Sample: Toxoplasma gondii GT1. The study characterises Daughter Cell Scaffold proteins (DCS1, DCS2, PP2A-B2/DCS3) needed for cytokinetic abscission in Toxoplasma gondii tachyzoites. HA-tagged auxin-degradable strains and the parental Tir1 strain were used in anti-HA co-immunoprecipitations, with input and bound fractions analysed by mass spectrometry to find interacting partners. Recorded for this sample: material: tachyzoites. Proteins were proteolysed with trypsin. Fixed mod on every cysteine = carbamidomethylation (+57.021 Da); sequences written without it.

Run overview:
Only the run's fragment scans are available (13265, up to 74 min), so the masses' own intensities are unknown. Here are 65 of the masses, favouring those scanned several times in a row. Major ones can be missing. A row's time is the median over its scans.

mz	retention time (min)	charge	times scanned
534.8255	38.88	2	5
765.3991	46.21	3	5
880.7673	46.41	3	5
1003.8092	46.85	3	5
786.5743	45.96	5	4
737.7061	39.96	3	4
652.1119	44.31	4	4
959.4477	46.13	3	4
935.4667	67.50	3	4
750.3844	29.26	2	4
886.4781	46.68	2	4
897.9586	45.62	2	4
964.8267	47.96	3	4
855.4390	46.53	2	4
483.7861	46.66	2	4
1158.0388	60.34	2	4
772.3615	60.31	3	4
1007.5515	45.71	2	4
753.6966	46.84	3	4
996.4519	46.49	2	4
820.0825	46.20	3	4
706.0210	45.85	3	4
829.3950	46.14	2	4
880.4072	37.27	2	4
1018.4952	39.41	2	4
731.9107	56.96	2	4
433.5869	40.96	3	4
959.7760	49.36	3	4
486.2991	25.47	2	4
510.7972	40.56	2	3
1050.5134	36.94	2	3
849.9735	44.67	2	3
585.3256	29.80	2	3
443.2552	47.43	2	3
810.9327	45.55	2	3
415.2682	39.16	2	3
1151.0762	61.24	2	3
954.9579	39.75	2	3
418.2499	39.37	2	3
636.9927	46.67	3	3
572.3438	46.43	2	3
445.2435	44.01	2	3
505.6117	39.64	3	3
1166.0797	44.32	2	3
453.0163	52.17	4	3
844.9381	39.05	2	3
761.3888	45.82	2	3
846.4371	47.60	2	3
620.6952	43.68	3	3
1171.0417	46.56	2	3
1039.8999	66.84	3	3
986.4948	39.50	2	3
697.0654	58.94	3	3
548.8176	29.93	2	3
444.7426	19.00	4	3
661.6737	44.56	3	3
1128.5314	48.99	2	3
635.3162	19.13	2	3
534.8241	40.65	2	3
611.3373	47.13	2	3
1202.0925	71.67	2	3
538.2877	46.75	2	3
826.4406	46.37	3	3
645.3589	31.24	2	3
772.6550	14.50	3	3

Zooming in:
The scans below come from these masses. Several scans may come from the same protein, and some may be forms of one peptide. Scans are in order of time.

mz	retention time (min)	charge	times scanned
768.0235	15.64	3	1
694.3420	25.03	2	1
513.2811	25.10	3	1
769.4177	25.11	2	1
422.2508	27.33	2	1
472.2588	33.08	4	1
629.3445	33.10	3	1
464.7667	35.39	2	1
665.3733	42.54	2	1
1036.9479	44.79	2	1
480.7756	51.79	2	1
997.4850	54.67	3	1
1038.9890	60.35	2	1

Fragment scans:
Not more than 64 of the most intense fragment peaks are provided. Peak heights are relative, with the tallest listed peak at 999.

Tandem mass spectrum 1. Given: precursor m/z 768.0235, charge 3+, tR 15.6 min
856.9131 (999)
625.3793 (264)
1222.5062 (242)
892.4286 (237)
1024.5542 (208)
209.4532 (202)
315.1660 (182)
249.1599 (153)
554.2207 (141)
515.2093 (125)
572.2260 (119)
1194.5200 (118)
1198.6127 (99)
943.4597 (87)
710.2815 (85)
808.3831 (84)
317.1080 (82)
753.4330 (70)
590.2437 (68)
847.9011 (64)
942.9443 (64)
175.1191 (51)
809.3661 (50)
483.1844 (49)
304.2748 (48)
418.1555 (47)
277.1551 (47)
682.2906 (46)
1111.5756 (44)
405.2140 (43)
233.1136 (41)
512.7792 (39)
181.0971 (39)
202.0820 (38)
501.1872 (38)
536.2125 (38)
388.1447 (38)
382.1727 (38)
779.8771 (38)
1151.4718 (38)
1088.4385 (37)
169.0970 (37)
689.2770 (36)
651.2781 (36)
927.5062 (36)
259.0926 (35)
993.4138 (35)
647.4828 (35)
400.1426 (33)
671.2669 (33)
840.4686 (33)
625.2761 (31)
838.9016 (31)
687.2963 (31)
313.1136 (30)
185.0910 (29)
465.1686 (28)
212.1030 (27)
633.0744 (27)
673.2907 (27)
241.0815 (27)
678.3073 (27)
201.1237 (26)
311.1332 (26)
Interpreted peaks: y1 at 175.1191, y5 at 625.3793, y7 at 753.4330, y8 at 840.4686, y9 at 927.5062, y10 at 1024.5542, y10 2+ at 512.7792, y11 at 1111.5756, y12 at 1198.6127, y16 2+ at 779.8771, y17 2+ at 808.3831, y18 2+ at 856.9131, y19 2+ at 892.4286, y20 2+ at 942.9443, b3 at 202.0820, b4 at 317.1080, b5 at 418.1555, b7 at 590.2437, b8 at 687.2963, y18-H2O 2+ at 847.9011, b5-H2O at 400.1426, b6-H2O at 501.1872, b7-H2O at 572.2260, internal AP at 169.0970, internal SP at 185.0910, internal PGG at 212.1030, internal PGGSTD at 515.2093
Leading candidate: SGGDTTAPGGSTDSSPSSGAPPQKR
How sure: high
Next best: nothing close
Source protein: SWI2/SNF2-containing PHD finger protein (TGGT1_236970, S7VZH4)

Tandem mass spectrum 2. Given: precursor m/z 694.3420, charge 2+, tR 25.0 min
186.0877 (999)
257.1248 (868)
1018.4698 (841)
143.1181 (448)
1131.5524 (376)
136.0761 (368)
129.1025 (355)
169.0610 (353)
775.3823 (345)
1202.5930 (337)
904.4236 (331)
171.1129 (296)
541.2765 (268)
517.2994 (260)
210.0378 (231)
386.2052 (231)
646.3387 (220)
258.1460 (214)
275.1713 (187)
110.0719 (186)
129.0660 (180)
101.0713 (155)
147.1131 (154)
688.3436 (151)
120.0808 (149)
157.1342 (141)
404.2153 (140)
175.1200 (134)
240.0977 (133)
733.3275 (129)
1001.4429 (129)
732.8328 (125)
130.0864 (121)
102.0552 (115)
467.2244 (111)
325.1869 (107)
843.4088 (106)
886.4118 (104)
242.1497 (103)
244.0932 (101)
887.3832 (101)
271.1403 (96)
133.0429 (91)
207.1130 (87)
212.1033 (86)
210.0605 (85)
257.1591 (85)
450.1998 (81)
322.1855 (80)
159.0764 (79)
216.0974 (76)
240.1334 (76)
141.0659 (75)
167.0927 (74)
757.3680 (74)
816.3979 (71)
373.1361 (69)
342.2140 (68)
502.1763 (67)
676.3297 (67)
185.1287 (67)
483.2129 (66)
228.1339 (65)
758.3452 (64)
Interpreted peaks: y1 at 147.1131, y2 at 275.1713, y3 at 404.2153, y4 at 517.2994, y5 at 646.3387, y6 at 775.3823, y7 at 904.4236, y8 at 1018.4698, y9 at 1131.5524, y10 at 1202.5930, b2 at 186.0877, b3 at 257.1248, y1-H2O at 129.1025, y1-NH3 at 130.0864, y2-H2O at 257.1591, y2-NH3 at 258.1460, y3-H2O at 386.2052, y6-H2O at 757.3680, y7-H2O at 886.4118, y8-NH3 at 1001.4429, b2-NH3 at 169.0610, b3-NH3 at 240.0977, b5-NH3 at 467.2244, internal AL-CO at 157.1342, internal AL at 185.1287, internal NE-CO at 216.0974, internal LN at 228.1339, internal NE at 244.0932, internal NEE at 373.1361, internal NEEE at 502.1763, immonium Q at 101.0713, immonium E at 102.0552
Leading candidate: GQALNEEELEQK
How sure: high
Next best: nothing close
Source protein: Protein phosphatase inhibitor IPP2 (TGGT1_232760, A0A125YXL4)

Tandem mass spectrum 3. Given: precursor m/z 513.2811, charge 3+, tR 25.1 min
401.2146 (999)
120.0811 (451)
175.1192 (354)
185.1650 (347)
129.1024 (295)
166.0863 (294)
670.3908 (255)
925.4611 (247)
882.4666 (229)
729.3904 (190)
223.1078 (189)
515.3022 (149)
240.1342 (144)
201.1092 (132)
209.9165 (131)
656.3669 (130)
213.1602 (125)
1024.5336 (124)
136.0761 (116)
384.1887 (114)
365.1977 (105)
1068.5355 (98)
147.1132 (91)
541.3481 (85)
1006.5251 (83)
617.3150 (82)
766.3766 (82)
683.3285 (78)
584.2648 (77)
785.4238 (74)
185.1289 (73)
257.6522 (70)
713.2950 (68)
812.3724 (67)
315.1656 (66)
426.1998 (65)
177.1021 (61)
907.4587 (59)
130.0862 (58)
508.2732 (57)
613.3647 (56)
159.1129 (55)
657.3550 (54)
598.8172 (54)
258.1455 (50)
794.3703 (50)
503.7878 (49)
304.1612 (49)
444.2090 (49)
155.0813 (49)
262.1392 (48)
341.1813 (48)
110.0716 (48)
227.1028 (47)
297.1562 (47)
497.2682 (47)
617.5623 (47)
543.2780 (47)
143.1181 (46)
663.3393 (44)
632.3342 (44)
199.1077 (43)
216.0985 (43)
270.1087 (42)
Interpreted peaks: y1 at 175.1192, y2 at 304.1612, y3 at 401.2146, y3 2+ at 201.1092, y4 2+ at 257.6522, y5 at 613.3647, y6 at 670.3908, y7 at 785.4238, y8 at 882.4666, y10 at 1068.5355, y11 2+ at 598.8172, y12 2+ at 663.3393, b2 at 213.1602, b6 at 656.3669, b9 at 925.4611, b10 at 1024.5336, y3-NH3 at 384.1887, y4-NH3 at 497.2682, b9-H2O at 907.4587, b10-H2O at 1006.5251, a2 at 185.1650, internal EP-CO at 199.1077, internal EP at 227.1028, internal EK-H2O at 240.1342, internal EK at 258.1455, internal PDG at 270.1087, internal EKG-H2O at 297.1562, internal EKG at 315.1656, internal EKGE at 444.2090
Leading candidate: LVEKGEPDGVLPER
How sure: high
Next best: nothing close
Source protein: Uncharacterized protein (TGGT1_279380, A0A125YTY1)

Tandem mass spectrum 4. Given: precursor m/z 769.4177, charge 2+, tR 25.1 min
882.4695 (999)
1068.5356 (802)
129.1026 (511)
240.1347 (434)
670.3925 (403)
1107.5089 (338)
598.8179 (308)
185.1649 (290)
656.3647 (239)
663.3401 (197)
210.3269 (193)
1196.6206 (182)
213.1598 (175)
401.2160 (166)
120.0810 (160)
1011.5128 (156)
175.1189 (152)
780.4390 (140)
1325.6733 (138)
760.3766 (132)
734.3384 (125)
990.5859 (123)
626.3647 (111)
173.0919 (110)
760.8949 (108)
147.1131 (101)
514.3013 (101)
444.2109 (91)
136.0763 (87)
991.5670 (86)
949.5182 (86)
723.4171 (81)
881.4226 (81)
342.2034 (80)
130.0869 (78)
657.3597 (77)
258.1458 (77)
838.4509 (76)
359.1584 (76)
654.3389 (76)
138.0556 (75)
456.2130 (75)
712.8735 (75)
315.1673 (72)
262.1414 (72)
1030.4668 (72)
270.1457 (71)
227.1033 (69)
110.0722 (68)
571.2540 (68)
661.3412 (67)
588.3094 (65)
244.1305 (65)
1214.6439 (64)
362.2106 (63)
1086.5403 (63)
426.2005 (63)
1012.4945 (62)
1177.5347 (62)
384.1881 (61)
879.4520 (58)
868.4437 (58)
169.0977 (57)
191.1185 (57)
The same neutral mass as scan 3, in a different charge state and at about the same time. Recurring here: scan 3's b6, y1, y3, y6, y8, y10, y11 2+ and y12 2+.
Interpreted peaks: y1 at 175.1189, y3 at 401.2160, y4 at 514.3013, y6 at 670.3925, y8 at 882.4695, y9 at 1011.5128, y10 at 1068.5356, y11 at 1196.6206, y11 2+ at 598.8179, y12 at 1325.6733, y12 2+ at 663.3401, y13 2+ at 712.8735, b2 at 213.1598, b3 at 342.2034, b6 at 656.3647, b8 at 868.4437, y3-NH3 at 384.1881, y12-H2O 2+ at 654.3389, a2 at 185.1649, internal EP at 227.1033, internal EK-H2O at 240.1347, internal EK at 258.1458, internal EKG at 315.1673, internal EKGE at 444.2109
Leading candidate: LVEKGEPDGVLPER
How sure: high
Next best: nothing close
Source protein: Uncharacterized protein (TGGT1_279380, A0A125YTY1)

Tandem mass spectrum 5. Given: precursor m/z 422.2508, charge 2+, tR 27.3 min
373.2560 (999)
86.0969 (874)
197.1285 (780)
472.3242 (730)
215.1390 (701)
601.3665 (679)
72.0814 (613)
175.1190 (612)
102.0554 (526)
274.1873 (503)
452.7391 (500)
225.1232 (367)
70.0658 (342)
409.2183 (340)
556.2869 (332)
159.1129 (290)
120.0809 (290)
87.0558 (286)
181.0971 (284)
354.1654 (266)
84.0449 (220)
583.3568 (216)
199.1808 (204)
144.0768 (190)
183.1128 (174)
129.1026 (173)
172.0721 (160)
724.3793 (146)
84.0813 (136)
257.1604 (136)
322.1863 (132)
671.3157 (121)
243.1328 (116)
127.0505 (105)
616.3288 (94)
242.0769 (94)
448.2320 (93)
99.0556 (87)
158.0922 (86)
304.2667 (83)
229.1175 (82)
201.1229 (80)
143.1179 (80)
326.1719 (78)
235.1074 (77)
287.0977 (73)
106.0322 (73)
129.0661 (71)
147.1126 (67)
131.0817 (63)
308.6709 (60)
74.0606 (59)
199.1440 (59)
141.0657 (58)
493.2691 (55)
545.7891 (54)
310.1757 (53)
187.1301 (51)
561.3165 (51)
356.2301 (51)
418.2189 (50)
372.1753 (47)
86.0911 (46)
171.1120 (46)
Interpreted peaks: y1 at 175.1190, y2 at 274.1873, y3 at 373.2560, y4 at 472.3242, y5 at 601.3665, b2 at 243.1328, b3 at 372.1753, y1-NH3 at 158.0922, y2-NH3 at 257.1604, y3-NH3 at 356.2301, y5-H2O at 583.3568, b2-H2O at 225.1232, b3-H2O at 354.1654, a1 at 102.0554, a2 at 215.1390, internal VV at 199.1440, internal EV-CO at 201.1229, internal EV at 229.1175, immonium V at 72.0814, immonium E-H2O at 84.0449, immonium L/I at 86.0969
Leading candidate: ELEVVVR
How sure: medium
Next best: nothing close
Source protein: Uncharacterized protein (TGGT1_279380, A0A125YTY1), if the peptide is right

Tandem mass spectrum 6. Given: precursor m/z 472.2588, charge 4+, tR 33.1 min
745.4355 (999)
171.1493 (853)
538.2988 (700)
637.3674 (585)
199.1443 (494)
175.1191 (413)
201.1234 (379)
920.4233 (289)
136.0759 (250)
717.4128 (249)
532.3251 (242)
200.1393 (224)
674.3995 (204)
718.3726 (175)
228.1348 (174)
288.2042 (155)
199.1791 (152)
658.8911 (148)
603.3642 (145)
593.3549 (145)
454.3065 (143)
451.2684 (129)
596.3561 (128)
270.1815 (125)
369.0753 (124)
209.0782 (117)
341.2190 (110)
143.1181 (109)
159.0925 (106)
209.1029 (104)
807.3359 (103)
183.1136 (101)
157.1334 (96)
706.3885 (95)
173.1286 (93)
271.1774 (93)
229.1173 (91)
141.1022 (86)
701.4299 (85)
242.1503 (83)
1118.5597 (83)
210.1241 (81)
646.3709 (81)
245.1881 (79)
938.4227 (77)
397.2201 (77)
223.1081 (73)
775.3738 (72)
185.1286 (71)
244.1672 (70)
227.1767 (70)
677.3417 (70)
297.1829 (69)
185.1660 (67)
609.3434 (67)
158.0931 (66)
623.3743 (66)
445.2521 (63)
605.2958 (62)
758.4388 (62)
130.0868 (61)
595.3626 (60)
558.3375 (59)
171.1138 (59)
Interpreted peaks: y1 at 175.1191, y2 at 288.2042, y3 at 451.2684, y4 at 538.2988, y5 at 637.3674, b2 at 199.1443, y1-NH3 at 158.0931, y2-NH3 at 271.1774, b7-H2O at 646.3709, b12-H2O at 1118.5597, a2 at 171.1493, internal LAG at 242.1503, immonium Y at 136.0759
Leading candidate: VVLAGHSTGAQDIVSYLR
How sure: fairly high
Next best: nothing close
Source protein: Uncharacterized protein (TGGT1_279380, A0A125YTY1)
Probably mixed in: VVAAAPLFR (2+), giving b3 at 270.1815, b4 at 341.2190, y4 at 532.3251, y5 at 603.3642, y6 at 674.3995, y7 at 745.4355

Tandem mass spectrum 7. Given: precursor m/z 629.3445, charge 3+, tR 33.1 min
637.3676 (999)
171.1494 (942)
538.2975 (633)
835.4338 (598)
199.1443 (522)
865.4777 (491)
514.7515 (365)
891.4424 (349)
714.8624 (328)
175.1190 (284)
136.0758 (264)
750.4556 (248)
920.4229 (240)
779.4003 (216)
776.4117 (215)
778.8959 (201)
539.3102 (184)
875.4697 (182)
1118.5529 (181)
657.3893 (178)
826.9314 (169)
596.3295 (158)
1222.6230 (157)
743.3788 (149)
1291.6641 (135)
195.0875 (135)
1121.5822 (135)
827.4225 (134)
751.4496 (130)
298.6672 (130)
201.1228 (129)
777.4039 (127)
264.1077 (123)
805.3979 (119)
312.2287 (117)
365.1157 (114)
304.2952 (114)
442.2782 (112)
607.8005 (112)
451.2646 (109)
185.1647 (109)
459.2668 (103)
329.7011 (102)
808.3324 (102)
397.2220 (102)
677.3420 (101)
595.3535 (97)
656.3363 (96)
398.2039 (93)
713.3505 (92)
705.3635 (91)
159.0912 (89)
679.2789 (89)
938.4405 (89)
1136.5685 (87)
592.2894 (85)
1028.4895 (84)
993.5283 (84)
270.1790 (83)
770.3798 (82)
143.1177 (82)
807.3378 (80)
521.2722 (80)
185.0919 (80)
Same neutral mass as scan 6, in a different charge state and at about the same time. Recurring here: scan 6's b2, y1, y3, y4 and y5.
Interpreted peaks: y1 at 175.1190, y3 at 451.2646, y4 at 538.2975, y5 at 637.3676, y6 at 750.4556, y7 at 865.4777, y8 at 993.5283, y10 at 1121.5822, b2 at 199.1443, b3 at 312.2287, b12 at 1136.5685, y4-NH3 at 521.2722, y12-H2O at 1291.6641, y13-H2O 2+ at 714.8624, y14-H2O 2+ at 743.3788, y15-H2O 2+ at 778.8959, y16-H2O 2+ at 835.4338, b10-H2O at 875.4697, b12-H2O at 1118.5529, a2 at 171.1494, internal GH at 195.0875, immonium Y at 136.0758, y15-H2O 2+ M+1 at 779.4003
Leading candidate: VVLAGHSTGAQDIVSYLR
How sure: high
Next best: nothing close
Source protein: Uncharacterized protein (TGGT1_279380, A0A125YTY1)

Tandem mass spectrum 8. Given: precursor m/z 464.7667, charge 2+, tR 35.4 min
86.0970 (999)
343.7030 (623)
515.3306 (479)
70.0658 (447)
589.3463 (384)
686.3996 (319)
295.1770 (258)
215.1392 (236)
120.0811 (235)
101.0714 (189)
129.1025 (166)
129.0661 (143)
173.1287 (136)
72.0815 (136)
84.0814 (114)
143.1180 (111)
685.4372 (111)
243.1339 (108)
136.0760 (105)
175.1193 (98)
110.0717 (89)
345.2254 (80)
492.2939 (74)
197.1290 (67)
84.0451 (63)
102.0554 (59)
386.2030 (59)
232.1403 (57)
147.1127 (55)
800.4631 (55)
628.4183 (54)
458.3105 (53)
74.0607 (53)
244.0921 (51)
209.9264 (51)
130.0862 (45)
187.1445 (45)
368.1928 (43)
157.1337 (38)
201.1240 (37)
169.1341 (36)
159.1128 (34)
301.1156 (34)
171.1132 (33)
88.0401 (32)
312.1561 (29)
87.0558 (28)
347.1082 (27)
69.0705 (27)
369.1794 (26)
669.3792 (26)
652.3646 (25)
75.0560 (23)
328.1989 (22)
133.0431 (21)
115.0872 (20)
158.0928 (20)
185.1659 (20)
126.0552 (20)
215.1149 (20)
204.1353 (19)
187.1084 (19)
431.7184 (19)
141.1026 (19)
Interpreted peaks: y1 at 175.1193, y2 at 232.1403, y3 at 345.2254, y4 at 458.3105, y5 at 515.3306, y6 at 628.4183, y7 at 685.4372, y8 at 800.4631, b2 at 129.0661, b3 at 244.0921, b4 at 301.1156, y1-NH3 at 158.0928, y2-NH3 at 215.1149, y3-NH3 at 328.1989, a2 at 101.0714, immonium L/I at 86.0970, immonium D at 88.0401
Leading candidate: GADGLGLLGR
How sure: high
Next best: nothing close
Source protein: SWI2/SNF2-containing PHD finger protein (TGGT1_236970, S7VZH4)

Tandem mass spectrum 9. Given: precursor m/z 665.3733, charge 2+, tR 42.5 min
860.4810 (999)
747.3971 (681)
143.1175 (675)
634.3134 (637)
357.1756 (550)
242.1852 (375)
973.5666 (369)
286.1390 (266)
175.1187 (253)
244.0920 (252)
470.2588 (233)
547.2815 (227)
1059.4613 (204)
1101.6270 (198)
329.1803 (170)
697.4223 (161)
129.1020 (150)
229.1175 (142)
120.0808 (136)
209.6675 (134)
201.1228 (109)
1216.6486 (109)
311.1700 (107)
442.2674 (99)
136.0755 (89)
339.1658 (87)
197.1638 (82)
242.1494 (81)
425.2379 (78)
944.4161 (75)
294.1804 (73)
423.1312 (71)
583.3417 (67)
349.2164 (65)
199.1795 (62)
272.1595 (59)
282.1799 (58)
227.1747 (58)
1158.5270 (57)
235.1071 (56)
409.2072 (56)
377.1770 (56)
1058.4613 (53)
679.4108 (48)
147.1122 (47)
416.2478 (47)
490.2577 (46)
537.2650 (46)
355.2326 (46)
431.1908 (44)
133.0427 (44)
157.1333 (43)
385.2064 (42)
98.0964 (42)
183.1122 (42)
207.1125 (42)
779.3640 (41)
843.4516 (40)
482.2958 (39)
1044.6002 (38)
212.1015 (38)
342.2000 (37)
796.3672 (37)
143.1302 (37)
Interpreted peaks: y1 at 175.1187, y3 at 377.1770, y4 at 490.2577, y5 at 547.2815, y6 at 634.3134, y7 at 747.3971, y8 at 860.4810, y9 at 973.5666, y10 at 1044.6002, y11 at 1101.6270, y12 at 1216.6486, b2 at 229.1175, b3 at 286.1390, b4 at 357.1756, b5 at 470.2588, b6 at 583.3417, y8-NH3 at 843.4516, b4-H2O at 339.1658, a2 at 201.1228, a4 at 329.1803, a5 at 442.2674, internal IL-CO at 199.1795, internal IL at 227.1747, internal GAI at 242.1494, internal DGA at 244.0920, internal GAIL at 355.2326
Leading candidate: IDGAILISGISDR
How sure: high
Next best: nothing close
Source protein: Uncharacterized protein (TGGT1_279380, A0A125YTY1)

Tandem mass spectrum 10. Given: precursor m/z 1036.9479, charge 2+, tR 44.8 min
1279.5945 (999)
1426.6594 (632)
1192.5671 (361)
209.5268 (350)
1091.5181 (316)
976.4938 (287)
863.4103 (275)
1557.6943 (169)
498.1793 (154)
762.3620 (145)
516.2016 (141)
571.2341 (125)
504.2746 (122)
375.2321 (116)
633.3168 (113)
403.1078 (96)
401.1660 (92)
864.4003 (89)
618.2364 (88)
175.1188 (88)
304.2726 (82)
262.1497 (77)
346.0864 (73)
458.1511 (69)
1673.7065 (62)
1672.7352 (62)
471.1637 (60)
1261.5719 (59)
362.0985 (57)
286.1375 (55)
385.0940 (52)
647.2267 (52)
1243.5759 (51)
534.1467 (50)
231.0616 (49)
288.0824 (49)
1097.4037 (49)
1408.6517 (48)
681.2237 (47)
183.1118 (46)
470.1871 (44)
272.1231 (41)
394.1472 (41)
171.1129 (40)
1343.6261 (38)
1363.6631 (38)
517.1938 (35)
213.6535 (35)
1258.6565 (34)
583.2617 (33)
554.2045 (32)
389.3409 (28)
Interpreted peaks: y1 at 175.1188, y2 at 262.1497, y3 at 375.2321, y4 at 504.2746, y5 at 633.3168, y6 at 762.3620, y7 at 863.4103, y8 at 976.4938, y9 at 1091.5181, y10 at 1192.5671, y11 at 1279.5945, y12 at 1426.6594, y13 at 1557.6943, y14 at 1672.7352, b2 at 171.1129, b3 at 286.1375, b4 at 401.1660, b5 at 516.2016, b6 at 647.2267, b10 at 1097.4037, y11-H2O at 1261.5719, y12-H2O at 1408.6517, b5-H2O at 498.1793, internal DD at 231.0616, internal GDD at 288.0824, internal DDD at 346.0864, internal DDM at 362.0985, internal GDDD at 403.1078
Leading candidate: LGDDDMFSTDLTEEELSR
How sure: high
Next best: nothing close
Source protein: Uncharacterized protein (TGGT1_279380, A0A125YTY1)

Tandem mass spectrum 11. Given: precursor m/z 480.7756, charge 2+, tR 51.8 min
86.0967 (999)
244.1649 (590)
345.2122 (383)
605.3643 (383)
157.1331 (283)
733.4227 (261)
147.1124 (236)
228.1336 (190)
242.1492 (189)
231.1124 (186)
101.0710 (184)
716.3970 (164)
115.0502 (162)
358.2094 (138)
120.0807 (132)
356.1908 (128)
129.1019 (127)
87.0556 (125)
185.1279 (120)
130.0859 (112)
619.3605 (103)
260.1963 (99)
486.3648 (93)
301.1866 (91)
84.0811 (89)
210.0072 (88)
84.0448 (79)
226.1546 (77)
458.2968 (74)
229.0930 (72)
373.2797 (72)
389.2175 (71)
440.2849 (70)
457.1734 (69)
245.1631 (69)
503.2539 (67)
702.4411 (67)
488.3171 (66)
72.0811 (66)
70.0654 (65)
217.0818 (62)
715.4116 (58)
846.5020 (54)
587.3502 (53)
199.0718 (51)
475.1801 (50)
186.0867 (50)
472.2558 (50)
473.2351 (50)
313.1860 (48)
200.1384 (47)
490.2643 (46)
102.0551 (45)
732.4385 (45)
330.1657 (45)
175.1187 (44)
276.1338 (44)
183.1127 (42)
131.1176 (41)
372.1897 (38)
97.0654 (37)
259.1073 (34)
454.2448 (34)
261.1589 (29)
Interpreted peaks: y1 at 147.1124, y2 at 260.1963, y3 at 373.2797, y4 at 486.3648, y6 at 702.4411, b2 at 259.1073, b4 at 475.1801, y1-H2O at 129.1019, y1-NH3 at 130.0859, b4-H2O at 457.1734, a1 at 84.0448, a2 at 231.1124, prec-NH3 2+ at 472.2558, internal SEL at 330.1657, immonium K-NH3 at 84.0811, immonium L/I at 86.0967, immonium Q at 101.0710, immonium E at 102.0551, immonium F at 120.0807
Leading candidate: (pyro)-QFSELLIK
How sure: high
Next best: nothing close
Source protein: Uncharacterized protein (TGGT1_279380, A0A125YTY1)

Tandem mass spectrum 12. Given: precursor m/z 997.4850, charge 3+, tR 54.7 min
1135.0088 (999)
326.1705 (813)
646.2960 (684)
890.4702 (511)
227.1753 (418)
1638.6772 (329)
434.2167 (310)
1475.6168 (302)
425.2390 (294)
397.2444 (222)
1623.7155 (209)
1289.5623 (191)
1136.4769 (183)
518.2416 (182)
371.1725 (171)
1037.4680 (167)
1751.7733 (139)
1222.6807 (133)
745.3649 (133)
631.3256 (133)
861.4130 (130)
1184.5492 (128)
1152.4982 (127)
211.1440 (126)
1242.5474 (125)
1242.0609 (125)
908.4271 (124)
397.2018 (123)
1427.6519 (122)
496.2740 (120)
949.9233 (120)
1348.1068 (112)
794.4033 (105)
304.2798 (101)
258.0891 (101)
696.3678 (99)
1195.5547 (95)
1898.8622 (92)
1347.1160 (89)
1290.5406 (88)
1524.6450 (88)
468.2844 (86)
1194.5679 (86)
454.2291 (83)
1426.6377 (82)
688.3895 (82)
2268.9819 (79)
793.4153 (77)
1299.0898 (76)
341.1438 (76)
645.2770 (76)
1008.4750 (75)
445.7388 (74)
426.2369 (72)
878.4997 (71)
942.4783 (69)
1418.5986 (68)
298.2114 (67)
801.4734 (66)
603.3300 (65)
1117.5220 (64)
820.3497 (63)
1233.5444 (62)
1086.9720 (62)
Interpreted peaks: y3 at 434.2167, y5 at 646.2960, y6 at 745.3649, y7 at 908.4271, y8 at 1037.4680, y9 at 1152.4982, y10 at 1289.5623, y10 2+ at 645.2770, y11 at 1418.5986, y12 at 1475.6168, y13 at 1638.6772, y14 at 1751.7733, y15 at 1898.8622, y15 2+ at 949.9233, y18 at 2268.9819, y18 2+ at 1135.0088, y19 2+ at 1184.5492, y20 2+ at 1242.0609, y22 2+ at 1347.1160, b2 at 227.1753, b3 at 298.2114, y20-NH3 2+ at 1233.5444, b8-H2O at 801.4734, internal PL at 211.1440, internal PC at 258.0891, internal PLD at 326.1705, internal PCL at 371.1725, internal PLDV at 425.2390, internal PCLF at 518.2416, internal PCLFI at 631.3256
Leading candidate: ILAPLDVPCLFIYGEHDEYVPDMQR
How sure: high
Next best: nothing close
Source protein: Uncharacterized protein (TGGT1_279380, A0A125YTY1)

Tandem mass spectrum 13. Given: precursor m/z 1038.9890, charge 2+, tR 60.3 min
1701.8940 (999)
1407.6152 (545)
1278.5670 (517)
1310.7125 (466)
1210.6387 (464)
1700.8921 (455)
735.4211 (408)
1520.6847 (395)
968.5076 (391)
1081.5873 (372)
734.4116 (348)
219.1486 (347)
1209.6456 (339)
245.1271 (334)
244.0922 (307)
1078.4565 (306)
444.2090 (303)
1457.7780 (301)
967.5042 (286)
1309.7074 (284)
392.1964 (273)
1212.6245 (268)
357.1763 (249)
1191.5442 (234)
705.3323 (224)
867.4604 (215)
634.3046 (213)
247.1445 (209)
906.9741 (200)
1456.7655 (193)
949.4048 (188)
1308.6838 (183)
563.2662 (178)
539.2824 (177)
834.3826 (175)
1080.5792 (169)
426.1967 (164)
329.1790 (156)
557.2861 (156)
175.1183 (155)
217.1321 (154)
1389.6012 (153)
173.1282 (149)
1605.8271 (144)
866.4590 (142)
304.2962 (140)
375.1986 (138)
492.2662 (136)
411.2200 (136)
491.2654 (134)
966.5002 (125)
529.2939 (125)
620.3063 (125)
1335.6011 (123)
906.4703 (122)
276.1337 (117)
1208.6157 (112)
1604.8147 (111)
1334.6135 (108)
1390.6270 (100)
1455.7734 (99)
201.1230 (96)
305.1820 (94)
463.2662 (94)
Interpreted peaks: y3 at 305.1820, y5 at 563.2662, y6 at 634.3046, y7 at 705.3323, y8 at 834.3826, y9 at 949.4048, y10 at 1078.4565, y11 at 1191.5442, y12 at 1278.5670, y13 at 1407.6152, y14 at 1520.6847, b2 at 201.1230, b3 at 329.1790, b4 at 444.2090, b5 at 557.2861, y13-H2O at 1389.6012, b4-H2O at 426.1967, b5-H2O at 539.2824, a2 at 173.1282, a5 at 529.2939, internal IQD at 357.1763
Leading candidate: SIQDLLESLEDEAAEESAK
How sure: high
Next best: nothing close
Source protein: SWI2/SNF2-containing PHD finger protein (TGGT1_236970, S7VZH4)

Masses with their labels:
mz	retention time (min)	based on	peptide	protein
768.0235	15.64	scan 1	SGGDTTAPGGSTDSSPSSGAPPQKR	SWI2/SNF2-containing PHD finger protein (S7VZH4)
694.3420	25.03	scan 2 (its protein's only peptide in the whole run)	GQALNEEELEQK	Protein phosphatase inhibitor IPP2 (A0A125YXL4) (rests on one peptide)
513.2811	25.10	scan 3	LVEKGEPDGVLPER	Uncharacterized protein (A0A125YTY1)
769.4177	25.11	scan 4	LVEKGEPDGVLPER	Uncharacterized protein (A0A125YTY1)
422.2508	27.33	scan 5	ELEVVVR (uncertain)	Uncharacterized protein (A0A125YTY1), if the peptide is right
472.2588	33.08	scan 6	VVLAGHSTGAQDIVSYLR	Uncharacterized protein (A0A125YTY1)
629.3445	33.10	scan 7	VVLAGHSTGAQDIVSYLR	Uncharacterized protein (A0A125YTY1)
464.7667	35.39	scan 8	GADGLGLLGR	SWI2/SNF2-containing PHD finger protein (S7VZH4)
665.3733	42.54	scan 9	IDGAILISGISDR	Uncharacterized protein (A0A125YTY1)
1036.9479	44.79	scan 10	LGDDDMFSTDLTEEELSR	Uncharacterized protein (A0A125YTY1)
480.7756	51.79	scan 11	(pyro)-QFSELLIK	Uncharacterized protein (A0A125YTY1)
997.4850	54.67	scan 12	ILAPLDVPCLFIYGEHDEYVPDMQR	Uncharacterized protein (A0A125YTY1)
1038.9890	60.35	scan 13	SIQDLLESLEDEAAEESAK	SWI2/SNF2-containing PHD finger protein (S7VZH4)

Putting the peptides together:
- Scans 1, 8 and 13: 3 peptides of SWI2/SNF2-containing PHD finger protein (TGGT1_236970, S7VZH4). These scans cover residues 393-411, 925-934 and 2423-2447 of its 2556 residues.
- Scans 3, 4, 6, 7, 9, 10, 11 and 12: 6 peptides of Uncharacterized protein (TGGT1_279380, A0A125YTY1). These scans cover residues 133-150, 162-174, 195-208, 226-268 and 271-278 of its 320 residues. Scan 5 may belong here too.